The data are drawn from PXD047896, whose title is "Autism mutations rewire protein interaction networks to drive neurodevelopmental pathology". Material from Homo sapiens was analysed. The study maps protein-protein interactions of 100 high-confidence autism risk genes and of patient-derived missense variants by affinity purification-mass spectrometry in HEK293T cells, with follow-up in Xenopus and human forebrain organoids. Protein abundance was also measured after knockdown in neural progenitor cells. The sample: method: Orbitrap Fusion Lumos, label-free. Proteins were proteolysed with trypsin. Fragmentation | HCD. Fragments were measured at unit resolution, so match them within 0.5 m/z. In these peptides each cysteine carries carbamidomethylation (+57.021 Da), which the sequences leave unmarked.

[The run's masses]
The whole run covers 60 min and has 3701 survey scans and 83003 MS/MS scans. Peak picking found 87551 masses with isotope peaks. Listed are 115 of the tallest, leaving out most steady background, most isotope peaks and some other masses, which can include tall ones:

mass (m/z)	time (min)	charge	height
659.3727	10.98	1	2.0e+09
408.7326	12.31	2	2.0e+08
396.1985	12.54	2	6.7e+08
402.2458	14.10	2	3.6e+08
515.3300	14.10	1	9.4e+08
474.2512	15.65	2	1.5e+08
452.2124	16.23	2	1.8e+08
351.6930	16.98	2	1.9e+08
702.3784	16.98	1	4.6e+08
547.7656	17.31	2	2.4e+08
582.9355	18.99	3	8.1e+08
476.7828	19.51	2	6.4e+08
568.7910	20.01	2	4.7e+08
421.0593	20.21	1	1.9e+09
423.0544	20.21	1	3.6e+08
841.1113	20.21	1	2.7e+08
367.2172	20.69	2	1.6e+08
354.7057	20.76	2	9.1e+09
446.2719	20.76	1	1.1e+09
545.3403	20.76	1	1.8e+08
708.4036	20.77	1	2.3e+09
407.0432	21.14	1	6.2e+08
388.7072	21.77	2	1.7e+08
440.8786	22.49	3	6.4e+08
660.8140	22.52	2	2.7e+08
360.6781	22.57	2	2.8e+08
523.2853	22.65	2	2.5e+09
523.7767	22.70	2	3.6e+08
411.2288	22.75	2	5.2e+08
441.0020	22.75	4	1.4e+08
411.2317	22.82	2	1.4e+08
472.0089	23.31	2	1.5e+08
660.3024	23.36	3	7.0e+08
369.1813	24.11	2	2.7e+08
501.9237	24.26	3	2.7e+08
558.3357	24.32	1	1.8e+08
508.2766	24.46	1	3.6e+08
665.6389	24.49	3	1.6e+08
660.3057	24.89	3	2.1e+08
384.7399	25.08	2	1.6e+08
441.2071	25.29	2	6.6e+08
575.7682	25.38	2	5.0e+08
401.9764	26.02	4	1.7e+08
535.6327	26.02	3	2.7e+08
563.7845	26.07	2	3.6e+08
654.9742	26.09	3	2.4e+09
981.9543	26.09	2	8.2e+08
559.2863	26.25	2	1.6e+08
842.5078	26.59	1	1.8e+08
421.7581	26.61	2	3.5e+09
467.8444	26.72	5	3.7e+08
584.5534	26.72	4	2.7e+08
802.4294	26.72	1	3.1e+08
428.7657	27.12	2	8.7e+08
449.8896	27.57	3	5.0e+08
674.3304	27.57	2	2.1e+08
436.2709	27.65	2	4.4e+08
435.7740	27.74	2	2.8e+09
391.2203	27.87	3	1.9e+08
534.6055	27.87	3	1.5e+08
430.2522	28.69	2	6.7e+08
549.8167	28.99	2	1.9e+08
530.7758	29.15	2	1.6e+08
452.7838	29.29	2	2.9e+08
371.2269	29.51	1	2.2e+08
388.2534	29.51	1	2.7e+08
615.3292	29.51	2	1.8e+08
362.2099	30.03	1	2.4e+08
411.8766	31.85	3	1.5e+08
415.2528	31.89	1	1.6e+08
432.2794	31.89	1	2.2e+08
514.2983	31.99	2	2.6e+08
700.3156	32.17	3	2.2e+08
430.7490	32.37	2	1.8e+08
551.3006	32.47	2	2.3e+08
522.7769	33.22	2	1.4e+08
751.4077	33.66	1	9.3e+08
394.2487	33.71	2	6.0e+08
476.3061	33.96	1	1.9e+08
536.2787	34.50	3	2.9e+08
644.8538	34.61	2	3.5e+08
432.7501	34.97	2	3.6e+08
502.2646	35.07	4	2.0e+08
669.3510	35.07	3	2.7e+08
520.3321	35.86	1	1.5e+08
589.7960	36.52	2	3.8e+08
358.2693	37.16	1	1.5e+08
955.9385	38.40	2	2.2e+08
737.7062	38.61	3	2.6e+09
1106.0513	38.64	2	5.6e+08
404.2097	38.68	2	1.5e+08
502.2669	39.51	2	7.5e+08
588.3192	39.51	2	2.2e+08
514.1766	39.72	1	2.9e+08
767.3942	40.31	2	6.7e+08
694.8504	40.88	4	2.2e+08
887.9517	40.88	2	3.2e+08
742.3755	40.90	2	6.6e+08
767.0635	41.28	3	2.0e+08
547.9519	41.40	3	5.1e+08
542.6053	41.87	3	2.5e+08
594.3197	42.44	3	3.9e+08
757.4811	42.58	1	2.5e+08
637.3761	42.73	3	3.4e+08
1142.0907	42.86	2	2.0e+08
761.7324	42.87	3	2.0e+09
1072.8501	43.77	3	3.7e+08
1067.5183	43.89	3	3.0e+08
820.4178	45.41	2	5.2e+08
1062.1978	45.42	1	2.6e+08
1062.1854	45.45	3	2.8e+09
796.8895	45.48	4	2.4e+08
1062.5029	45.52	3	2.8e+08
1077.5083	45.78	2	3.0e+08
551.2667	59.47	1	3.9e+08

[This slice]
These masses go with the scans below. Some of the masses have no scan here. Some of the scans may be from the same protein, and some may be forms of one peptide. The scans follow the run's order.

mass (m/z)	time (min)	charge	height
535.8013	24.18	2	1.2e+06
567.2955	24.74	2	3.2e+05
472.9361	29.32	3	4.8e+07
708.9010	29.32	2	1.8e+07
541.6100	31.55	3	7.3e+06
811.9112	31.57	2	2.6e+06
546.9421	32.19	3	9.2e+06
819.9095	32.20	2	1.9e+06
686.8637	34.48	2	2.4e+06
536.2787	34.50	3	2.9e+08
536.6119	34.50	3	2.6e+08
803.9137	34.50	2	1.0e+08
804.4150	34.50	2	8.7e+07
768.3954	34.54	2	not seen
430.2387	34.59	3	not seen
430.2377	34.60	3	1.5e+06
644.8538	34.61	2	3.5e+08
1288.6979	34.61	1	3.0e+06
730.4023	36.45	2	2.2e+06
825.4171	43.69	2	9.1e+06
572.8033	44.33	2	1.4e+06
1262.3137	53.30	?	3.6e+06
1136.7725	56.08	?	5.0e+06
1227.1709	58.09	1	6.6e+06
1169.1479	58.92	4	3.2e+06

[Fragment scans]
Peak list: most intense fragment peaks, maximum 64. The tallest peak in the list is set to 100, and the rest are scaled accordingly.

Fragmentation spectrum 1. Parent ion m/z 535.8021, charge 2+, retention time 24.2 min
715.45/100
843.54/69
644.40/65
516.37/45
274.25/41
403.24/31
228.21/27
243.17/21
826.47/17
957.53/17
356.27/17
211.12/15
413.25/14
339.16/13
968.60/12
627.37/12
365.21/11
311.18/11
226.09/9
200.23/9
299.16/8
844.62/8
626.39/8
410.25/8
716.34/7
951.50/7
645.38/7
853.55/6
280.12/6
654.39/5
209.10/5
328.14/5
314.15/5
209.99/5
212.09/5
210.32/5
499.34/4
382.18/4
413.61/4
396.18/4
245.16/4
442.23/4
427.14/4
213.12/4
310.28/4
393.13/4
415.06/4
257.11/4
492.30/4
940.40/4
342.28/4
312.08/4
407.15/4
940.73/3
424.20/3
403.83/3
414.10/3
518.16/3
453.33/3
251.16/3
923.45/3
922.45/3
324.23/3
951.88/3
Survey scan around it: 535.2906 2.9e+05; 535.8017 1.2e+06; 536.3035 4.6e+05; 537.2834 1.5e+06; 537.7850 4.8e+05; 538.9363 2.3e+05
Putative peptide: LNQAQIEVR
Confidence: very strong, 99%
Source protein: Dual specificity tyrosine-phosphorylation-regulated kinase 1A (DYRK1A, Q13627)
Peaks accounted for: 200.23 (a2), 211.12 (b2-17), 228.21 (b2), 274.25 (y2), 339.16 (b3-17), 356.27 (b3), 403.24 (y3), 410.25 (b4-17), 413.25 (y7-18^2), 499.34 (y4-17), 516.37 (y4), 626.39 (y5-18), 627.37 (y5-17), 644.40 (y5), 645.38 (y5 iso1), 715.45 (y6), 716.34 (y6 iso1), 826.47 (y7-17), 843.54 (y7), 844.62 (y7 iso1), 957.53 (y8)

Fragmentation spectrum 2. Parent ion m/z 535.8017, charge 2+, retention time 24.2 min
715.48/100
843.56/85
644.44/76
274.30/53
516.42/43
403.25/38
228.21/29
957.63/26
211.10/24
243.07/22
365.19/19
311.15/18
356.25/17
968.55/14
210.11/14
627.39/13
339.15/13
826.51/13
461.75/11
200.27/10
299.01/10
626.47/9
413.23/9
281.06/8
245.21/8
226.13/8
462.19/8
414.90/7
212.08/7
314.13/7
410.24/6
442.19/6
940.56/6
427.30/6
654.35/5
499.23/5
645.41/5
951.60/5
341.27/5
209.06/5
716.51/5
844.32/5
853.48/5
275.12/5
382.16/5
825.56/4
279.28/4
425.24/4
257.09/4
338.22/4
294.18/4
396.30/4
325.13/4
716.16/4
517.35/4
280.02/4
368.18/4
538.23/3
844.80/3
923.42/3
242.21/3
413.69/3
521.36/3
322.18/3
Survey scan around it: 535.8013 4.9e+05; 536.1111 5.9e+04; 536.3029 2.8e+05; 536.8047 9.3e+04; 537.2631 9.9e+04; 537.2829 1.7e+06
The same precursor as scan 1 and at about the same time. The peaks in common include that scan's b3, y2, y3, y4, y5, y6, y7 and y8.
Putative peptide: LNQAQIEVR
Confidence: very strong, 99%
Source protein: Dual specificity tyrosine-phosphorylation-regulated kinase 1A (DYRK1A, Q13627)
Peaks accounted for: 200.27 (a2), 210.11 (b2-18), 211.10 (b2-17), 228.21 (b2), 274.30 (y2), 338.22 (b3-18), 339.15 (b3-17), 356.25 (b3), 403.25 (y3), 410.24 (b4-17), 427.30 (b4), 516.42 (y4), 517.35 (y4 iso1), 538.23 (b5-17), 626.47 (y5-18), 627.39 (y5-17), 644.44 (y5), 645.41 (y5 iso1), 715.48 (y6), 825.56 (y7-18), 826.51 (y7-17), 843.56 (y7), 940.56 (y8-17), 957.63 (y8)

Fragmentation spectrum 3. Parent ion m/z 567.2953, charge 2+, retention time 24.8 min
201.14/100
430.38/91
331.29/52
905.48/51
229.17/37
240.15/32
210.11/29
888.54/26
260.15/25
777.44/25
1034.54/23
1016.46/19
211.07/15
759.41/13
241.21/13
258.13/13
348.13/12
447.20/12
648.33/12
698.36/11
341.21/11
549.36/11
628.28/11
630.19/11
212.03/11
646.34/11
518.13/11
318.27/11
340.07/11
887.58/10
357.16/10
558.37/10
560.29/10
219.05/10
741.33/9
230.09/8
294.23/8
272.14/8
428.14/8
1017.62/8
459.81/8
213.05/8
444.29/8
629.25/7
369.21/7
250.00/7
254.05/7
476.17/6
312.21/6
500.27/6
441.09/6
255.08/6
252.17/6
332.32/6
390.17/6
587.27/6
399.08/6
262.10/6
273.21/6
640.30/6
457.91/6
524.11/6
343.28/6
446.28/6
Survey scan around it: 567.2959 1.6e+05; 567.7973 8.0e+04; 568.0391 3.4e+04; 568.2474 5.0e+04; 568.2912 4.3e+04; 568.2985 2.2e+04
Putative peptide: VEQEW(+31.99)VAIK
Confidence: strong, 90%
Source protein: Dual specificity tyrosine-phosphorylation-regulated kinase 1A (DYRK1A, Q13627)
Peaks accounted for: 201.14 (a2), 229.17 (b2), 260.15 (y2), 331.29 (y3), 357.16 (b3), 430.38 (y4), 444.29 (y7-18^2), 558.37 (p-18^2), 648.33 (y5), 759.41 (y6-18), 777.44 (y6), 905.48 (y7), 1034.54 (y8)

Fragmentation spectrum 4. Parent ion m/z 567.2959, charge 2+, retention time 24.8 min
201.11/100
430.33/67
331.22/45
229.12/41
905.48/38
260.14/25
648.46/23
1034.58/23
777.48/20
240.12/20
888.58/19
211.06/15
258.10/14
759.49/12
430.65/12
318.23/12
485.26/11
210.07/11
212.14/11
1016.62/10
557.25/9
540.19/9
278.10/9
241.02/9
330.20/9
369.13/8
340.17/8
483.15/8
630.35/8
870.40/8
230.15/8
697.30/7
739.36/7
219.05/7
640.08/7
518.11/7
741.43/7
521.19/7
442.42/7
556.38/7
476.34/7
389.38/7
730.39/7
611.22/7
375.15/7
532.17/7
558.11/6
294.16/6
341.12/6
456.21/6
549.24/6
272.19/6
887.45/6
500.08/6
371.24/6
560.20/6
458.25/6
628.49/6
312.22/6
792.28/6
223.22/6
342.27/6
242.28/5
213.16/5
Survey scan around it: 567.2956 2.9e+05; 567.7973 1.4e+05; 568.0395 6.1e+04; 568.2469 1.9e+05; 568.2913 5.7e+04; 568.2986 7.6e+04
The same precursor as scan 3 and at about the same time. Recurring here: scan 3's b2, y2, y3, y4, y5, y6, y7 and y8.
Putative peptide: VEQEW(+31.99)VAIK
Confidence: strong, 90%
Source protein: Dual specificity tyrosine-phosphorylation-regulated kinase 1A (DYRK1A, Q13627)
Peaks accounted for: 201.11 (a2), 211.06 (b2-18), 229.12 (b2), 242.28 (y2-18), 260.14 (y2), 331.22 (y3), 340.17 (b3-17), 389.38 (y6^2), 430.33 (y4), 458.25 (a4), 630.35 (y5-18), 648.46 (y5), 759.49 (y6-18), 777.48 (y6), 887.45 (y7-18), 905.48 (y7), 1016.62 (y8-18), 1034.58 (y8)

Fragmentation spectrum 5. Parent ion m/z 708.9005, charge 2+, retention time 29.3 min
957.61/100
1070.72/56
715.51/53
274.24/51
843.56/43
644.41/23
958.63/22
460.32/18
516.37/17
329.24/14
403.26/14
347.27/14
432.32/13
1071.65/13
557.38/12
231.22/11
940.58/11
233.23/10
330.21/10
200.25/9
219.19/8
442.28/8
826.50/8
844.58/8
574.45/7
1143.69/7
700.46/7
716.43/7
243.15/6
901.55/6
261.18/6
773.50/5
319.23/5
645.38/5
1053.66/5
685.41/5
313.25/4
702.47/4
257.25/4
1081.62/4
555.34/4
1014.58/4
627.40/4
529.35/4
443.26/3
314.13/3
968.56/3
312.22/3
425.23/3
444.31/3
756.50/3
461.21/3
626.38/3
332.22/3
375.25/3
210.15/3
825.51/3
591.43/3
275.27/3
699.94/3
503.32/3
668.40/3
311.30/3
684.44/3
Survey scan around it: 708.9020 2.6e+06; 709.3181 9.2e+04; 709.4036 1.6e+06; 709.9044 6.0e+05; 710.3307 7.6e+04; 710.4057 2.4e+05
Against scan 1, this peptide measures about 346.20 Da heavier. The peaks in common include that scan's y2, y3, y4, y5, y6, y7 and y8. Shifted by that mass: that scan's b2 to 574.45 (b5 here), b3 to 702.47 (b6 here).
Putative peptide: KAFLNQAQIEVR
Confidence: very strong, 99%
Source protein: Dual specificity tyrosine-phosphorylation-regulated kinase 1A (DYRK1A, Q13627)
Peaks accounted for: 200.25 (b2), 257.25 (y2-17), 274.24 (y2), 319.23 (a3), 329.24 (b3-18), 347.27 (b3), 403.26 (y3), 432.32 (a4), 442.28 (b4-18), 460.32 (b4), 461.21 (b4 iso1), 516.37 (y4), 557.38 (b5-17), 574.45 (b5), 626.38 (y5-18), 627.40 (y5-17), 644.41 (y5), 645.38 (y5 iso1), 684.44 (b6-18), 685.41 (b6-17), 699.94 (p-18^2), 702.47 (b6), 715.51 (y6), 716.43 (y6 iso1), 756.50 (b7-17), 773.50 (b7), 825.51 (y7-18), 826.50 (y7-17), 843.56 (y7), 844.58 (y7 iso1), 901.55 (b8), 940.58 (y8-17), 957.61 (y8), 958.63 (y8 iso1), 1014.58 (b9), 1053.66 (y9-17), 1070.72 (y9), 1071.65 (y9 iso1), 1143.69 (b10)

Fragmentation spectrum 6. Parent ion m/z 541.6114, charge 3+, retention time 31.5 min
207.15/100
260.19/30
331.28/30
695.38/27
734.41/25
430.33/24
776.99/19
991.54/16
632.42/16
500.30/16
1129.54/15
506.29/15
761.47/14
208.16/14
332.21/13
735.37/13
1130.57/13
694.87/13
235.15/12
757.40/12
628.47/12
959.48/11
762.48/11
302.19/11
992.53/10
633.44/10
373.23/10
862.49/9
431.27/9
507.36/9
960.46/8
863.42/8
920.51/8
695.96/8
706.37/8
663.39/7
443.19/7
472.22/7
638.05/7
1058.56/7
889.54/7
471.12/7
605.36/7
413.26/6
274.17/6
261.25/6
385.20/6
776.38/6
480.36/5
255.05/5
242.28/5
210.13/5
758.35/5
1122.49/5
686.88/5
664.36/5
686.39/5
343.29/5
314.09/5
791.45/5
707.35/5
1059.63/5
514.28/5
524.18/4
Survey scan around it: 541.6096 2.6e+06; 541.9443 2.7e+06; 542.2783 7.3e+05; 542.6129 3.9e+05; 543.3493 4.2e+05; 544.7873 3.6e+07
Compared with scan 4, the neutral mass is about 489.24 Da heavier. Recurring here: that scan's y2, y3 and y4.
Putative peptide: AYDRVEQEW(+15.99)VAIK
Confidence: strong, 90%
Source protein: Dual specificity tyrosine-phosphorylation-regulated kinase 1A (DYRK1A, Q13627)
Peaks accounted for: 207.15 (a2), 235.15 (b2), 242.28 (y2-18), 260.19 (y2), 331.28 (y3), 430.33 (y4), 431.27 (y4 iso1), 506.29 (b4), 605.36 (b5), 628.47 (y10-18^2), 632.42 (y5), 694.87 (y11^2), 734.41 (b6), 735.37 (b6 iso1), 761.47 (y6), 776.38 (y12^2), 862.49 (b7), 889.54 (y7), 991.54 (b8), 992.53 (b8 iso1)

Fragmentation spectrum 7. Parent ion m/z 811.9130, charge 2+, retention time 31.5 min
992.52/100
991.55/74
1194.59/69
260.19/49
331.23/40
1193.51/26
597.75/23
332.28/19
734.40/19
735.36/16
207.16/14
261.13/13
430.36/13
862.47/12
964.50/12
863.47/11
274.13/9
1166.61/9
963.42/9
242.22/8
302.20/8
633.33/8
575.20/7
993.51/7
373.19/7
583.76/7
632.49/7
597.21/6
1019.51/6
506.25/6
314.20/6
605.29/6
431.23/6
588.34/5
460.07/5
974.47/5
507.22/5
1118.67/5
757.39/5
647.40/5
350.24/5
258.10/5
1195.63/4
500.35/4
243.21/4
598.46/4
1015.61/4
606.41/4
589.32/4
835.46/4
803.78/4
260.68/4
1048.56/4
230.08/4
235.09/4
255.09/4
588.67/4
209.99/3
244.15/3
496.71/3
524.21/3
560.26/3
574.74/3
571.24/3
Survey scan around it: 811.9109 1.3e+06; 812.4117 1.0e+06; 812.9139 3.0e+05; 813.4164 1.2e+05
The same neutral mass as scan 6, at another charge and at about the same time. The peaks in common include that scan's b5, b6, b7, b8, y2, y3, y4 and y5.
Putative peptide: AYDRVEQEW(+15.99)VAIK
Confidence: strong, 90%
Source protein: Dual specificity tyrosine-phosphorylation-regulated kinase 1A (DYRK1A, Q13627)
Peaks accounted for: 207.16 (a2), 235.09 (b2), 242.22 (y2-18), 260.19 (y2), 314.20 (y3-17), 331.23 (y3), 350.24 (b3), 430.36 (y4), 506.25 (b4), 588.34 (b5-17), 605.29 (b5), 632.49 (y5), 734.40 (b6), 862.47 (b7), 963.42 (a8), 974.47 (b8-17), 991.55 (b8), 1193.51 (b9)

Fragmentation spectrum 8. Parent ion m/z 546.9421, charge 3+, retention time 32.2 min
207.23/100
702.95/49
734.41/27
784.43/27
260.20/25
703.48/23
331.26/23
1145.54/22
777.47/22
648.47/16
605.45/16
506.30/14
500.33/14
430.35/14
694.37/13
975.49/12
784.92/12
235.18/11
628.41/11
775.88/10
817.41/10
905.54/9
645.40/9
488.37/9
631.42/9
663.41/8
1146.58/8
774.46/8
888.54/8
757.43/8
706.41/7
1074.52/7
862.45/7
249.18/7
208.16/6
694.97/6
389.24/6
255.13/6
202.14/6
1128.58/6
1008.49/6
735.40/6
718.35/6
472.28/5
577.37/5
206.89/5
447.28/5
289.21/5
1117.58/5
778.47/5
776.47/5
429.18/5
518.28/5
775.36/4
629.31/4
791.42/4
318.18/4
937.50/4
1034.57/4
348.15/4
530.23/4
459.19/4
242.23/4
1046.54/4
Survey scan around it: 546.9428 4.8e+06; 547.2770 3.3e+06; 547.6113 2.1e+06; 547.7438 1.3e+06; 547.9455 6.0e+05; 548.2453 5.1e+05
Against scan 4, this peptide measures about 505.23 Da heavier. Shared peaks include that scan's y2, y3, y4, y5, y6, y6^2, y7 and y8. Shifted by that mass: that scan's b2 to 734.41 (b6 here).
Putative peptide: AYDRVEQEW(+31.99)VAIK
Confidence: strong, 90%
Source protein: Dual specificity tyrosine-phosphorylation-regulated kinase 1A (DYRK1A, Q13627)
Peaks accounted for: 207.23 (a2), 235.18 (b2), 242.23 (y2-18), 260.20 (y2), 331.26 (y3), 389.24 (y6^2), 430.35 (y4), 488.37 (b4-18), 506.30 (b4), 577.37 (a5), 605.45 (b5 or b9^2), 631.42 (y5-17), 645.40 (y10^2), 648.47 (y5), 702.95 (y11^2), 734.41 (b6), 735.40 (b6 iso1), 777.47 (y6), 778.47 (y6 iso1), 784.43 (y12^2), 862.45 (b7), 888.54 (y7-17), 905.54 (y7), 1034.57 (y8)

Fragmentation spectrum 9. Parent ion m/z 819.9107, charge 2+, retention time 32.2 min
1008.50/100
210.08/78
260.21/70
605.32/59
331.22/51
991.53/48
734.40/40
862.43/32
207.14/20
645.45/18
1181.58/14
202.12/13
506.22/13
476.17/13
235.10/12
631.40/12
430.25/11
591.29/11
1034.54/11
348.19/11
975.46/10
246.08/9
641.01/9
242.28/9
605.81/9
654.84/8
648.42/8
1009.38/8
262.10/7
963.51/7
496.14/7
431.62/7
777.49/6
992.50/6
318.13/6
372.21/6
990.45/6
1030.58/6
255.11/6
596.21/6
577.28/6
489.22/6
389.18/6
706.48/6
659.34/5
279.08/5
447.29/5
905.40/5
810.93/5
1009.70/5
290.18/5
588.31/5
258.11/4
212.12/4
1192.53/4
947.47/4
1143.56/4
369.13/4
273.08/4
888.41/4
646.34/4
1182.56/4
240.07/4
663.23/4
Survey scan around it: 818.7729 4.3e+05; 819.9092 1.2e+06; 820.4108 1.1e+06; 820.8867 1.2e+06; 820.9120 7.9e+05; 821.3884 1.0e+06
Same neutral mass as scan 8, in a different charge state and at about the same time. The peaks in common include that scan's y3, y4, y5, y6, y6^2, y7, y8 and y10^2.
Putative peptide: AYDRVEQEW(+31.99)VAIK
Confidence: strong, 90%
Source protein: Dual specificity tyrosine-phosphorylation-regulated kinase 1A (DYRK1A, Q13627)
Peaks accounted for: 207.14 (a2), 235.10 (b2), 242.28 (y2-18), 260.21 (y2), 331.22 (y3), 389.18 (y6^2), 430.25 (y4), 489.22 (b4-17), 506.22 (b4), 577.28 (a5), 588.31 (b5-17), 605.32 (b5), 631.40 (y5-17), 645.45 (y10^2), 648.42 (y5), 654.84 (b10^2), 734.40 (b6), 777.49 (y6), 810.93 (p-18^2), 862.43 (b7), 888.41 (y7-17), 905.40 (y7), 963.51 (a8), 991.53 (b8), 992.50 (b8 iso1), 1034.54 (y8), 1181.58 (a9), 1192.53 (b9-17)

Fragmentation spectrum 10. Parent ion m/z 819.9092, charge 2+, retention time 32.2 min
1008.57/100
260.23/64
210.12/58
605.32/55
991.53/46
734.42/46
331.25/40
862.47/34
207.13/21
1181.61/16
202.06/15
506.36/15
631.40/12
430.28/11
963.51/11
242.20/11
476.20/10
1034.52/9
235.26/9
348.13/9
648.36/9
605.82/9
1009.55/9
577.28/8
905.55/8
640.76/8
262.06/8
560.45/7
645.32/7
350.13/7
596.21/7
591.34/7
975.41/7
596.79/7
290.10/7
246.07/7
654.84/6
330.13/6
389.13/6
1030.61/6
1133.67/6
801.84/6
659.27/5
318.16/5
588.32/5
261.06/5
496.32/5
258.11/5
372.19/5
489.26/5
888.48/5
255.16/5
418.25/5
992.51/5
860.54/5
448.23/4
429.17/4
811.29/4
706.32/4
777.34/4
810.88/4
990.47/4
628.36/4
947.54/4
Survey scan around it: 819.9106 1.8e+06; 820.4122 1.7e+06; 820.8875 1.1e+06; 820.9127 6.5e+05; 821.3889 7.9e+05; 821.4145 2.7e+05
Same neutral mass as scan 8, in a different charge state and at about the same time. The peaks in common include that scan's b6, b7, y2, y3, y4, y5, y7 and y8.
Putative peptide: AYDRVEQEW(+31.99)VAIK
Confidence: strong, 90%
Source protein: Dual specificity tyrosine-phosphorylation-regulated kinase 1A (DYRK1A, Q13627)
Peaks accounted for: 207.13 (a2), 235.26 (b2), 242.20 (y2-18), 260.23 (y2), 331.25 (y3), 350.13 (b3), 430.28 (y4), 489.26 (b4-17), 506.36 (b4), 577.28 (a5), 588.32 (b5-17), 605.32 (b5), 631.40 (y5-17), 648.36 (y5), 734.42 (b6), 862.47 (b7), 888.48 (y7-17), 905.55 (y7), 963.51 (a8), 991.53 (b8), 992.51 (b8 iso1), 1034.52 (y8), 1133.67 (y9), 1181.61 (a9)

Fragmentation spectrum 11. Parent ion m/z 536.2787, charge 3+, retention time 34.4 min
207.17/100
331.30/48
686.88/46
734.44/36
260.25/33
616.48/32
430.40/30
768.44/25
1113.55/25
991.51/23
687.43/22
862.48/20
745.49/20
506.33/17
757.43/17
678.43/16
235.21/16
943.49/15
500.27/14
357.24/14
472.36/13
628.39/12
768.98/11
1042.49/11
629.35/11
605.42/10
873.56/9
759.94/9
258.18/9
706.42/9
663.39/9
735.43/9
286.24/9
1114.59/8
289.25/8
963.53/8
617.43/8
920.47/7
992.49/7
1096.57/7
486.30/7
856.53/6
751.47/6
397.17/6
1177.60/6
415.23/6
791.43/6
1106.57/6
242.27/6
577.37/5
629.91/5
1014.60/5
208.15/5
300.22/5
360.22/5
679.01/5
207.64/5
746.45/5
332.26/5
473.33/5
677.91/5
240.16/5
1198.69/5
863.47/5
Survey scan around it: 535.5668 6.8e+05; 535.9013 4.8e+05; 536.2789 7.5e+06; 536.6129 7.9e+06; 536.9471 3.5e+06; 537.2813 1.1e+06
Relative to scan 7, this peptide measures about 16.00 Da lighter. The peaks in common include scan 7's b4, b5, b6, b7, b8, y2, y3 and y4. Shifted by that mass: that scan's b9 to 1177.60, y5 to 616.48.
Putative peptide: AYDRVEQEWVAIK
Confidence: very strong, 99%
Source protein: Dual specificity tyrosine-phosphorylation-regulated kinase 1A (DYRK1A, Q13627)
Peaks accounted for: 207.17 (a2), 235.21 (b2), 242.27 (y2-18), 260.25 (y2), 331.30 (y3), 430.40 (y4), 506.33 (b4), 577.37 (a5), 605.42 (b5), 616.48 (y5), 617.43 (y5 iso1), 677.91 (y11-18^2), 686.88 (y11^2), 734.44 (b6), 735.43 (b6 iso1), 745.49 (y6), 746.45 (y6 iso1), 768.44 (y12^2), 856.53 (y7-17), 862.48 (b7), 863.47 (b7 iso1), 873.56 (y7), 991.51 (b8), 992.49 (b8 iso1), 1177.60 (b9)

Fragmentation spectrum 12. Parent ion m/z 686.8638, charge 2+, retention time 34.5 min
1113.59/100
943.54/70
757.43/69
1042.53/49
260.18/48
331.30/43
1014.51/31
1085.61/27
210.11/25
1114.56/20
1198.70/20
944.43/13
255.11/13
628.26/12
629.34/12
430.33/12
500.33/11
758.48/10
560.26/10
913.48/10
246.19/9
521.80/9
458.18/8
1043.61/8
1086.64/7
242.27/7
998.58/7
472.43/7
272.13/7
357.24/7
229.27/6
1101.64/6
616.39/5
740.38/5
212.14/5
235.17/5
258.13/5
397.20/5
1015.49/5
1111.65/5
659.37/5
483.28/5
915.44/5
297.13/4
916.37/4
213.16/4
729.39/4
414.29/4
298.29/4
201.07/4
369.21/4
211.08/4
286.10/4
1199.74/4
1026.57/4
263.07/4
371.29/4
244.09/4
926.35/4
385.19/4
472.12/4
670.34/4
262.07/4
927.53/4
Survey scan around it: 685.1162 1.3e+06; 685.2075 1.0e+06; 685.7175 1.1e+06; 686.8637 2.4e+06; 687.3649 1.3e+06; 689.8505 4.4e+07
Compared with scan 11, the neutral mass is about 234.10 Da lighter. The two peak together, so the shorter may have broken off the longer in the ion source. Shared peaks include that scan's y2, y3, y4 and y5. Moved by the same mass: scan 11's b4 to 272.13 (b2 here), b5 to 371.29 (b3 here), b6 to 500.33 (b4 here), b7 to 628.26 (b5 here), b8 to 757.43 (b6 here).
Putative peptide: DRVEQEWVAIK
Confidence: very strong, 99%
Source protein: Dual specificity tyrosine-phosphorylation-regulated kinase 1A (DYRK1A, Q13627)
Peaks accounted for: 242.27 (y2-18), 244.09 (a2), 255.11 (b2-17), 260.18 (y2), 272.13 (b2), 331.30 (y3), 371.29 (b3), 430.33 (y4), 483.28 (b4-17), 500.33 (b4), 521.80 (b8^2), 616.39 (y5), 628.26 (b5), 729.39 (a6), 740.38 (b6-17), 757.43 (b6), 758.48 (b6 iso1), 915.44 (a7), 943.54 (b7), 944.43 (b7 iso1), 1014.51 (a8), 1042.53 (b8), 1043.61 (b8 iso1), 1085.61 (a9), 1101.64 (y9), 1113.59 (b9), 1114.56 (b9 iso1), 1198.70 (a10)

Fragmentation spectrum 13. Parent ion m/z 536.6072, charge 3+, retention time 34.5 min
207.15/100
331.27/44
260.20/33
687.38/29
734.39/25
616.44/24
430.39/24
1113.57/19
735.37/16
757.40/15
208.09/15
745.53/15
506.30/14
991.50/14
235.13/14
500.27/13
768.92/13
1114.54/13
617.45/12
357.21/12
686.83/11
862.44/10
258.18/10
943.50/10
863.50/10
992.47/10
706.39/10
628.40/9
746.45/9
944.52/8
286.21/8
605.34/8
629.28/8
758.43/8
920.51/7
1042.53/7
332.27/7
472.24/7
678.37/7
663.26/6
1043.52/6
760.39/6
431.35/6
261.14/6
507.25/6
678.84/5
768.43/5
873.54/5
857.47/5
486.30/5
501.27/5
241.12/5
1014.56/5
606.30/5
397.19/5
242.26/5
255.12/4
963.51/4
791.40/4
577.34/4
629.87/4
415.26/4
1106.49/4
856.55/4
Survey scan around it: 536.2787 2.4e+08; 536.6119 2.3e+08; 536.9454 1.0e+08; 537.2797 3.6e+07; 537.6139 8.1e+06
Relative to scan 11, the neutral mass is about 0.99 Da heavier. Recurring here: scan 11's b5, b6, y2, y3, y4, y5, y6 and y12^2.
Putative peptide: AYDRVEQ(+0.98)EWVAIK
Confidence: weak, 50%
Other contenders: AYDRVEQEWVAIK with an M+1 precursor (very weak, 25%); another sequence or form (very weak, 25%)
The 1 Da shift has two readings: isotope or deamidation.
Source protein: Dual specificity tyrosine-phosphorylation-regulated kinase 1A (DYRK1A, Q13627), if the peptide is right
Fragments explained for the leading candidate: 207.15 (a2), 235.13 (b2), 260.20 (y2), 331.27 (y3), 430.39 (y4), 431.35 (y4 iso1), 506.30 (b4), 507.25 (b4 iso1), 577.34 (a5), 605.34 (b5), 616.44 (y5), 617.45 (y5 iso1), 629.87 (y10^2), 678.37 (y11-18^2), 687.38 (y11^2), 734.39 (b6), 745.53 (y6), 746.45 (y6 iso1), 768.92 (y12^2), 856.55 (y7-18), 857.47 (y7-17)

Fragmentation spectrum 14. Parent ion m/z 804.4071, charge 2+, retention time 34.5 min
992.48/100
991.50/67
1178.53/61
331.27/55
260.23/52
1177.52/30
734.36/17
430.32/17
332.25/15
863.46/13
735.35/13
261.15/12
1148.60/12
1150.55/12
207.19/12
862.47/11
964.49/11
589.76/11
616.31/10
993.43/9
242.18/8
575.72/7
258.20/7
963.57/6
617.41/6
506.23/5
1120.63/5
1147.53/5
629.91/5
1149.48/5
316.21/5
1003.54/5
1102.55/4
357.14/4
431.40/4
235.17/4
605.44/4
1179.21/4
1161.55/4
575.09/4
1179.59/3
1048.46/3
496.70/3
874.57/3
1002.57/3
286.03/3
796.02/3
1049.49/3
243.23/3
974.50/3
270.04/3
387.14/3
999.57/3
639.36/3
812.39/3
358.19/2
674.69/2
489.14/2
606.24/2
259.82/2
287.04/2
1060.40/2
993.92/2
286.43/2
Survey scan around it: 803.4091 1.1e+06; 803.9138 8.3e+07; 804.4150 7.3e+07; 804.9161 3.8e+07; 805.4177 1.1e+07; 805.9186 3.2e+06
Compared with scan 11, the neutral mass is about 0.99 Da heavier. The peaks in common include scan 11's b2, b4, b5, b6, y2, y3, y4 and y5.
Putative peptide: AYDRVEQ(+0.98)EWVAIK
Confidence: strong, 95%
Source protein: Dual specificity tyrosine-phosphorylation-regulated kinase 1A (DYRK1A, Q13627)
Peaks accounted for: 207.19 (a2), 235.17 (b2), 242.18 (y2-18), 260.23 (y2), 331.27 (y3), 430.32 (y4), 431.40 (y4 iso1), 489.14 (b4-17), 506.23 (b4), 589.76 (b9^2), 605.44 (b5), 616.31 (y5), 629.91 (y10^2), 734.36 (b6), 863.46 (b7), 874.57 (y7), 964.49 (a8), 974.50 (b8-18), 992.48 (b8), 993.43 (b8 iso1), 1003.54 (y8), 1102.55 (y9), 1150.55 (a9), 1161.55 (b9-17), 1178.53 (b9)

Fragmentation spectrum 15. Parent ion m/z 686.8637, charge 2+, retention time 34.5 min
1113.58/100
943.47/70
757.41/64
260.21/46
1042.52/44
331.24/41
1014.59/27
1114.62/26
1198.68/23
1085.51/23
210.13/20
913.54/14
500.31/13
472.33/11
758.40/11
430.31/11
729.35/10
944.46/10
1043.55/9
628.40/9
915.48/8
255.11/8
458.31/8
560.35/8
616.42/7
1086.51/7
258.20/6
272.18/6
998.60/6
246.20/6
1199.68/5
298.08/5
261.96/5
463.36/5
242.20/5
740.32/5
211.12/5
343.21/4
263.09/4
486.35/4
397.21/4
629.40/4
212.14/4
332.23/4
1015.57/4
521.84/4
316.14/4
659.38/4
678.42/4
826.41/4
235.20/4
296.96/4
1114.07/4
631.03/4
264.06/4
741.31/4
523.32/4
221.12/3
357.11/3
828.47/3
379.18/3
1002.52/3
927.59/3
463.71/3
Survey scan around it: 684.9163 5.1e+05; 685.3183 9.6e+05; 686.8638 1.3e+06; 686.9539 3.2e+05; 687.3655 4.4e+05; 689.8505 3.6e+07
The same precursor as scan 12 and at about the same time. Shared peaks include scan 12's b6, b7, b8, b9, y2, y3, y4 and y5.
Putative peptide: DRVEQEWVAIK
Confidence: very strong, 99%
Source protein: Dual specificity tyrosine-phosphorylation-regulated kinase 1A (DYRK1A, Q13627)
Peaks accounted for: 242.20 (y2-18), 255.11 (b2-17), 260.21 (y2), 272.18 (b2), 331.24 (y3), 343.21 (a3), 430.31 (y4), 472.33 (a4), 500.31 (b4), 616.42 (y5), 628.40 (b5), 729.35 (a6), 740.32 (b6-17), 757.41 (b6), 758.40 (b6 iso1), 915.48 (a7), 943.47 (b7), 944.46 (b7 iso1), 1002.52 (y8), 1014.59 (a8), 1042.52 (b8), 1043.55 (b8 iso1), 1085.51 (a9), 1113.58 (b9), 1198.68 (a10)

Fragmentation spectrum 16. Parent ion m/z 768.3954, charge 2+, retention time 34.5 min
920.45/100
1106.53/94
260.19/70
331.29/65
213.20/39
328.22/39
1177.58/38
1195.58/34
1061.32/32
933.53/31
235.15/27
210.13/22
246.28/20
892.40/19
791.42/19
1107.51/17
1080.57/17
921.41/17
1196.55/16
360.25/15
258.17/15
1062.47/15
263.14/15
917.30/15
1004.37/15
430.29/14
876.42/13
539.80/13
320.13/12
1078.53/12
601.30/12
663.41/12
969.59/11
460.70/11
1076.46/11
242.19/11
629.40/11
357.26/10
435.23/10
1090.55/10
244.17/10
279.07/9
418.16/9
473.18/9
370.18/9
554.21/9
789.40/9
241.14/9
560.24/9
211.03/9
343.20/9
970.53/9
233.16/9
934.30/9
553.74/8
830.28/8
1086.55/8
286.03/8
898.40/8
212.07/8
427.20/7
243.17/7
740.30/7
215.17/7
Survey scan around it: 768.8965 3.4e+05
Relative to scan 11, the neutral mass is about 71.04 Da lighter. The peaks in common include that scan's y2, y3 and y4. Moved by the same mass: that scan's b4 to 435.23 (b3 here), b6 to 663.41 (b5 here), b7 to 791.42 (b6 here), b8 to 920.45 (b7 here), b9 to 1106.53 (b8 here).
Putative peptide: YDRVEQEWVAIK
Confidence: very strong, 99%
Source protein: Dual specificity tyrosine-phosphorylation-regulated kinase 1A (DYRK1A, Q13627)
Peaks accounted for: 242.19 (y2-18), 260.19 (y2), 279.07 (b2), 331.29 (y3), 418.16 (b3-17), 430.29 (y4), 435.23 (b3), 629.40 (y10^2), 663.41 (b5), 791.42 (b6), 920.45 (b7), 921.41 (b7 iso1), 1078.53 (a8), 1106.53 (b8), 1107.51 (b8 iso1)

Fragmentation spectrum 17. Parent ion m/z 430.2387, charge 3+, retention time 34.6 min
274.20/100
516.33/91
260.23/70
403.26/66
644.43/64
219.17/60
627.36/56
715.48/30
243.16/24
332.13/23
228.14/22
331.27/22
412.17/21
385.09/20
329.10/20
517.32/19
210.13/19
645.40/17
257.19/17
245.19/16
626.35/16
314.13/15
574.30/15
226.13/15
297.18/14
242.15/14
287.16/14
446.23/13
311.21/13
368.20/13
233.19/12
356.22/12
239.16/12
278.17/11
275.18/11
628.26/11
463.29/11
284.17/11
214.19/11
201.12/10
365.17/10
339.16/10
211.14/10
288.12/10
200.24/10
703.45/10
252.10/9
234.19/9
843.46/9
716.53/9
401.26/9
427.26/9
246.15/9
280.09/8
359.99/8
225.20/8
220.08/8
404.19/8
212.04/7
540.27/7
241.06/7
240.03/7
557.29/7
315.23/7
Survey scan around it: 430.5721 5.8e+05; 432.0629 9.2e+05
Relative to scan 5, this peptide measures about 128.09 Da lighter. The peaks in common include that scan's y2, y3, y4, y5, y6 and y7. Shifted by that mass: that scan's b3 to 219.17 (b2 here), b4 to 332.13 (b3 here), b5 to 446.23 (b4 here), b6 to 574.30 (b5 here).
Putative peptide: AFLNQAQIEVR
Confidence: very strong, 99%
Source protein: Dual specificity tyrosine-phosphorylation-regulated kinase 1A (DYRK1A, Q13627)
Peaks accounted for: 201.12 (b2-18), 219.17 (b2), 257.19 (y2-17), 274.20 (y2), 332.13 (b3), 403.26 (y3), 404.19 (y3 iso1), 446.23 (b4), 516.33 (y4), 517.32 (y4 iso1), 557.29 (b5-17), 574.30 (b5), 627.36 (b6-18 or y5-17), 644.43 (y5), 715.48 (y6), 716.53 (y6 iso1), 843.46 (y7)

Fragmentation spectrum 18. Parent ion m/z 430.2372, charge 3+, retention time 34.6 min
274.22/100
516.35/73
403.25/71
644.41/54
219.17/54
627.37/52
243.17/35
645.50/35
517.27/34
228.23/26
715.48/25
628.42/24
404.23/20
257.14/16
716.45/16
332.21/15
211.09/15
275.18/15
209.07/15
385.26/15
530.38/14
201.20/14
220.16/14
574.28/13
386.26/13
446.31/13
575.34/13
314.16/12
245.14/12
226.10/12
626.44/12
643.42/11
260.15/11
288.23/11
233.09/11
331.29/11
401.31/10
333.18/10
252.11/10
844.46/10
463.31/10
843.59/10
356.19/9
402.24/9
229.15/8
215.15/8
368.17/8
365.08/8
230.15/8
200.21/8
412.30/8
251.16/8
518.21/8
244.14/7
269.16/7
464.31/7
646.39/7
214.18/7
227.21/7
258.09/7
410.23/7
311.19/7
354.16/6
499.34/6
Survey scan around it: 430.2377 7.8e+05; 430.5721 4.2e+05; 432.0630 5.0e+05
The same precursor as scan 17 and at about the same time. Recurring here: that scan's b4, b5, y2, y3, y4, y5, y6 and y7.
Putative peptide: AFLNQAQIEVR
Confidence: very strong, 99%
Source protein: Dual specificity tyrosine-phosphorylation-regulated kinase 1A (DYRK1A, Q13627)
Peaks accounted for: 219.17 (b2), 274.22 (y2), 332.21 (b3), 385.26 (y3-18), 403.25 (y3), 404.23 (y3 iso1), 446.31 (b4), 516.35 (y4), 574.28 (b5), 627.37 (b6-18 or y5-17), 644.41 (y5), 715.48 (y6), 843.59 (y7)

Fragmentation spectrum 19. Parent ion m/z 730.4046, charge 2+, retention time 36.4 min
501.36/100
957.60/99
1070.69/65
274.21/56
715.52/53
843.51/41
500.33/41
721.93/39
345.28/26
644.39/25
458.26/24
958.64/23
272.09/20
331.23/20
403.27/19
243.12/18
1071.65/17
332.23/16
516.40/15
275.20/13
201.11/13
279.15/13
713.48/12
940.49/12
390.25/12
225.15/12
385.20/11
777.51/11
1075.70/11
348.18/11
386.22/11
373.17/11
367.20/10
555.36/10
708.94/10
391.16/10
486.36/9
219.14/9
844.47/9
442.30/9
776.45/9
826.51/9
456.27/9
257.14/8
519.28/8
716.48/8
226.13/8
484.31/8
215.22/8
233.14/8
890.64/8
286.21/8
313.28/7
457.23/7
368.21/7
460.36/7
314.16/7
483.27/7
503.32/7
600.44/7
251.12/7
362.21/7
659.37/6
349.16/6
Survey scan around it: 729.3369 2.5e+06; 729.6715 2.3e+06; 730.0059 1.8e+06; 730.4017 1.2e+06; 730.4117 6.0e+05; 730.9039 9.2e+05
Against scan 5, this peptide measures about 43.01 Da heavier. Recurring here: that scan's y2, y3, y4, y5, y6, y7, y8 and y9. Moved by the same mass: that scan's b2 to 243.12, b3 to 390.25, b4 to 503.32.
Putative peptide: (+43.01)-KAFLNQAQIEVR
Confidence: strong, 90%
Source protein: Dual specificity tyrosine-phosphorylation-regulated kinase 1A (DYRK1A, Q13627)
Peaks accounted for: 215.22 (a2), 225.15 (b2-18), 243.12 (b2), 274.21 (y2), 362.21 (a3), 390.25 (b3), 403.27 (y3), 486.36 (b4-17), 503.32 (b4), 516.40 (y4), 600.44 (b5-17), 644.39 (y5), 715.52 (y6), 716.48 (y6 iso1), 826.51 (y7-17), 843.51 (y7), 844.47 (y7 iso1), 940.49 (y8-17), 957.60 (y8), 958.64 (y8 iso1), 1070.69 (y9), 1071.65 (y9 iso1)

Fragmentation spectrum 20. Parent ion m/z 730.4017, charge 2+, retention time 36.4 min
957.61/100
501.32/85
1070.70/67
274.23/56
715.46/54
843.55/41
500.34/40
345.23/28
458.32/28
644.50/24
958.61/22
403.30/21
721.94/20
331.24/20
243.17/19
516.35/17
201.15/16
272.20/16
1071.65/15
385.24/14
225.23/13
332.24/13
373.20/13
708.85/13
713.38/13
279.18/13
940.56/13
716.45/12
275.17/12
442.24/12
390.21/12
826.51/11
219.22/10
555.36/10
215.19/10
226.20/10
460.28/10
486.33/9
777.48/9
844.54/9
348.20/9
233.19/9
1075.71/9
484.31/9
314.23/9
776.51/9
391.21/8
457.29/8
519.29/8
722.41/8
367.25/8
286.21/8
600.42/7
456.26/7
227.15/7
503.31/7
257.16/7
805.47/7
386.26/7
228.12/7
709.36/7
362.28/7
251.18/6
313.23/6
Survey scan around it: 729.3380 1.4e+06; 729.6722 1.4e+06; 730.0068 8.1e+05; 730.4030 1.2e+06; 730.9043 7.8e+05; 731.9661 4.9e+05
The same precursor as scan 19 and at about the same time. Shared peaks include scan 19's y2, y3, y4, y5, y6, y7, y8 and y9.
Putative peptide: (+43.01)-KAFLNQAQIEVR
Confidence: strong, 90%
Source protein: Dual specificity tyrosine-phosphorylation-regulated kinase 1A (DYRK1A, Q13627)
Peaks accounted for: 215.19 (a2), 225.23 (b2-18), 243.17 (b2), 257.16 (y2-17), 274.23 (y2), 362.28 (a3), 385.24 (y3-18), 390.21 (b3), 403.30 (y3), 486.33 (b4-17), 503.31 (b4), 516.35 (y4), 600.42 (b5-17), 644.50 (y5), 715.46 (y6), 716.45 (y6 iso1), 826.51 (y7-17), 843.55 (y7), 844.54 (y7 iso1), 940.56 (y8-17), 957.61 (y8), 958.61 (y8 iso1), 1070.70 (y9), 1071.65 (y9 iso1)

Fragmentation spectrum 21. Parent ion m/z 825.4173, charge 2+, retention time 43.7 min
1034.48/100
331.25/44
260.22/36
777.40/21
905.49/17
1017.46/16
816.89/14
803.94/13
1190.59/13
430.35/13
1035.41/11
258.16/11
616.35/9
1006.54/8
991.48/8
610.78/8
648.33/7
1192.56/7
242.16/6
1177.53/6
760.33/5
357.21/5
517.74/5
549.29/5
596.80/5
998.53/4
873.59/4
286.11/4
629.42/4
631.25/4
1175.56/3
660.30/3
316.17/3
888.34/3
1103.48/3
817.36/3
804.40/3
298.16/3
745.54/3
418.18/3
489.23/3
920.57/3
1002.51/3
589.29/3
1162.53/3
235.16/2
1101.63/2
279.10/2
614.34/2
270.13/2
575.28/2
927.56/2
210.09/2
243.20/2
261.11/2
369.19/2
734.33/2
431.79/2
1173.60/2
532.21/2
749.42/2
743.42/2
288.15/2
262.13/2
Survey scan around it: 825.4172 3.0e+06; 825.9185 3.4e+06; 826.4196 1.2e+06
Compared with scan 11, the neutral mass is about 43.01 Da heavier. Recurring here: that scan's y2, y3, y4, y5, y6 and y7. Shifted by that mass: that scan's b4 to 549.29, b5 to 648.33, b6 to 777.40, b7 to 905.49, b8 to 1034.48.
Putative peptide: (+43.01)-AYDRVEQEWVAIK
Confidence: strong, 85%
Other contenders: another sequence or form (very weak, 15%)
Source protein: Dual specificity tyrosine-phosphorylation-regulated kinase 1A (DYRK1A, Q13627)
Peaks accounted for: 242.16 (y2-18), 260.22 (y2), 331.25 (y3), 430.35 (y4), 532.21 (b4-17), 549.29 (b4), 616.35 (y5), 629.42 (y10^2), 631.25 (b5-17), 648.33 (b5), 745.54 (y6), 749.42 (a6), 760.33 (b6-17), 777.40 (b6), 873.59 (y7), 888.34 (b7-17), 905.49 (b7), 1002.51 (y8), 1017.46 (b8-17), 1034.48 (b8), 1035.41 (b8 iso1), 1101.63 (y9), 1192.56 (a9)

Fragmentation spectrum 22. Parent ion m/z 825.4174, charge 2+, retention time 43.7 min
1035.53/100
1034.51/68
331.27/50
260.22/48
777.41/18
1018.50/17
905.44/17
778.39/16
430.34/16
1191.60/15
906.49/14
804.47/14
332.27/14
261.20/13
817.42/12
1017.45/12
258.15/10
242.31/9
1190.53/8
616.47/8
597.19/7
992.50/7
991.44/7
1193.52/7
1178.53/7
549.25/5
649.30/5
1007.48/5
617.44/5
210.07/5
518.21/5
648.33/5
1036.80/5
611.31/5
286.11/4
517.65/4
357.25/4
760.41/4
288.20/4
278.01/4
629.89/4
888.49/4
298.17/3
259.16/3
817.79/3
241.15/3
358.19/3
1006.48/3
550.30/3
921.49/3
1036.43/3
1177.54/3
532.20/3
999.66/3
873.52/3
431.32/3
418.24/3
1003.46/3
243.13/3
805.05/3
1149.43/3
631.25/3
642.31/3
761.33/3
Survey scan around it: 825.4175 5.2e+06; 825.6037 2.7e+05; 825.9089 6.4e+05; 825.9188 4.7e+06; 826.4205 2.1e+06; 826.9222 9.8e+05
The same precursor as scan 21 and at about the same time. Recurring here: scan 21's b6, b7, b8, y2, y3, y4, y5 and y7.
Putative peptide: (+43.01)-AYDRVEQEWVAIK
Confidence: strong, 90%
Source protein: Dual specificity tyrosine-phosphorylation-regulated kinase 1A (DYRK1A, Q13627)
Peaks accounted for: 242.31 (y2-18), 260.22 (y2), 278.01 (b2), 331.27 (y3), 430.34 (y4), 431.32 (y4 iso1), 532.20 (b4-17), 549.25 (b4), 616.47 (y5), 631.25 (b5-17), 648.33 (b5), 760.41 (b6-17), 777.41 (b6), 873.52 (y7), 888.49 (b7-17), 905.44 (b7), 1006.48 (a8), 1017.45 (b8-17), 1034.51 (b8)

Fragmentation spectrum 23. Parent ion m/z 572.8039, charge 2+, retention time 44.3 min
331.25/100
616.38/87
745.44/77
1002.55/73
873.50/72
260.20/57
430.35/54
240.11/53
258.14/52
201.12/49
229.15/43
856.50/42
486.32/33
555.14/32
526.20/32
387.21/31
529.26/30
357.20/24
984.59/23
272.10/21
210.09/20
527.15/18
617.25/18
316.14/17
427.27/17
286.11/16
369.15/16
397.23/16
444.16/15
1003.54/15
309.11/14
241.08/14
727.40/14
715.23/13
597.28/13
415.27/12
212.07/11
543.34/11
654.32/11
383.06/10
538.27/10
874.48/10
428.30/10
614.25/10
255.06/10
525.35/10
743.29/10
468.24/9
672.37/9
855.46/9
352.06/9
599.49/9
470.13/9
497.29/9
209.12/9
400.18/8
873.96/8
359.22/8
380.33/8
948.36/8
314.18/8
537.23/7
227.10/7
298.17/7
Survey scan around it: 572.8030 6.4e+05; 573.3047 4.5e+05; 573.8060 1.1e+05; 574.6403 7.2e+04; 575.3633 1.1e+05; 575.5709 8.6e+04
Relative to scan 21, the neutral mass is about 505.23 Da lighter. Shared peaks include that scan's y2, y3, y4, y5, y6, y7 and y8. Shifted by that mass: scan 21's b6 to 272.10 (b2 here), b7 to 400.18 (b3 here), b8 to 529.26 (b4 here).
Putative peptide: (+43.01)-VEQEWVAIK
Confidence: moderate, 80%
Other contenders: another sequence or form (very weak, 20%)
Source protein: Dual specificity tyrosine-phosphorylation-regulated kinase 1A (DYRK1A, Q13627), if the peptide is right
Peaks accounted for: 260.20 (y2), 272.10 (b2), 314.18 (y3-17), 331.25 (y3), 400.18 (b3), 430.35 (y4), 529.26 (b4), 616.38 (y5), 617.25 (y5 iso1), 715.23 (b5), 727.40 (y6-18), 745.44 (y6), 855.46 (y7-18), 873.50 (y7), 1002.55 (y8), 1003.54 (y8 iso1)

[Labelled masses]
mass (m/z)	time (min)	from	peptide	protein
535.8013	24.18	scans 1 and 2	LNQAQIEVR	DYRK1A
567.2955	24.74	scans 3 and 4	VEQEW(+31.99)VAIK	DYRK1A
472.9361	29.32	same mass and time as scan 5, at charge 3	KAFLNQAQIEVR	DYRK1A
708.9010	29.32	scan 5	KAFLNQAQIEVR	DYRK1A
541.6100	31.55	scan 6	AYDRVEQEW(+15.99)VAIK	DYRK1A
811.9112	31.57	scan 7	AYDRVEQEW(+15.99)VAIK	DYRK1A
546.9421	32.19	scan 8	AYDRVEQEW(+31.99)VAIK	DYRK1A
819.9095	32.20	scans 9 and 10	AYDRVEQEW(+31.99)VAIK	DYRK1A
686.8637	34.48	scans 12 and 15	DRVEQEWVAIK	DYRK1A
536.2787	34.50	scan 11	AYDRVEQEWVAIK	DYRK1A
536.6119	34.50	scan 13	AYDRVEQ(+0.98)EWVAIK (uncertain)	DYRK1A, if the peptide is right
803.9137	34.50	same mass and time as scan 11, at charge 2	AYDRVEQEWVAIK	DYRK1A
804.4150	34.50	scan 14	AYDRVEQ(+0.98)EWVAIK	DYRK1A
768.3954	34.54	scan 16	YDRVEQEWVAIK	DYRK1A
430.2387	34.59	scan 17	AFLNQAQIEVR	DYRK1A
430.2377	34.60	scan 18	AFLNQAQIEVR	DYRK1A
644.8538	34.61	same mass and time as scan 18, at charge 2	AFLNQAQIEVR	DYRK1A
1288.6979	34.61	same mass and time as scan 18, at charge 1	AFLNQAQIEVR	DYRK1A
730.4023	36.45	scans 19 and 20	(+43.01)-KAFLNQAQIEVR	DYRK1A
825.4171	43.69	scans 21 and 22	(+43.01)-AYDRVEQEWVAIK	DYRK1A
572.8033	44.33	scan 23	(+43.01)-VEQEWVAIK (uncertain)	DYRK1A, if the peptide is right
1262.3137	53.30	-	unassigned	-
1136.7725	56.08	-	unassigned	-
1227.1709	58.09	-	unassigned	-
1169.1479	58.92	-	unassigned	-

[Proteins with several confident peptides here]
- Scans 1, 2, 3, 4, 5, 6, 7, 8, 9, 10, 11, 12, 14, 15, 16, 17, 18, 19, 20, 21 and 22: 7 peptides of Dual specificity tyrosine-phosphorylation-regulated kinase 1A (DYRK1A, Q13627). These scans cover residues 176-188 and 194-205 of its 763 residues. Scans 13 and 23 may belong here too.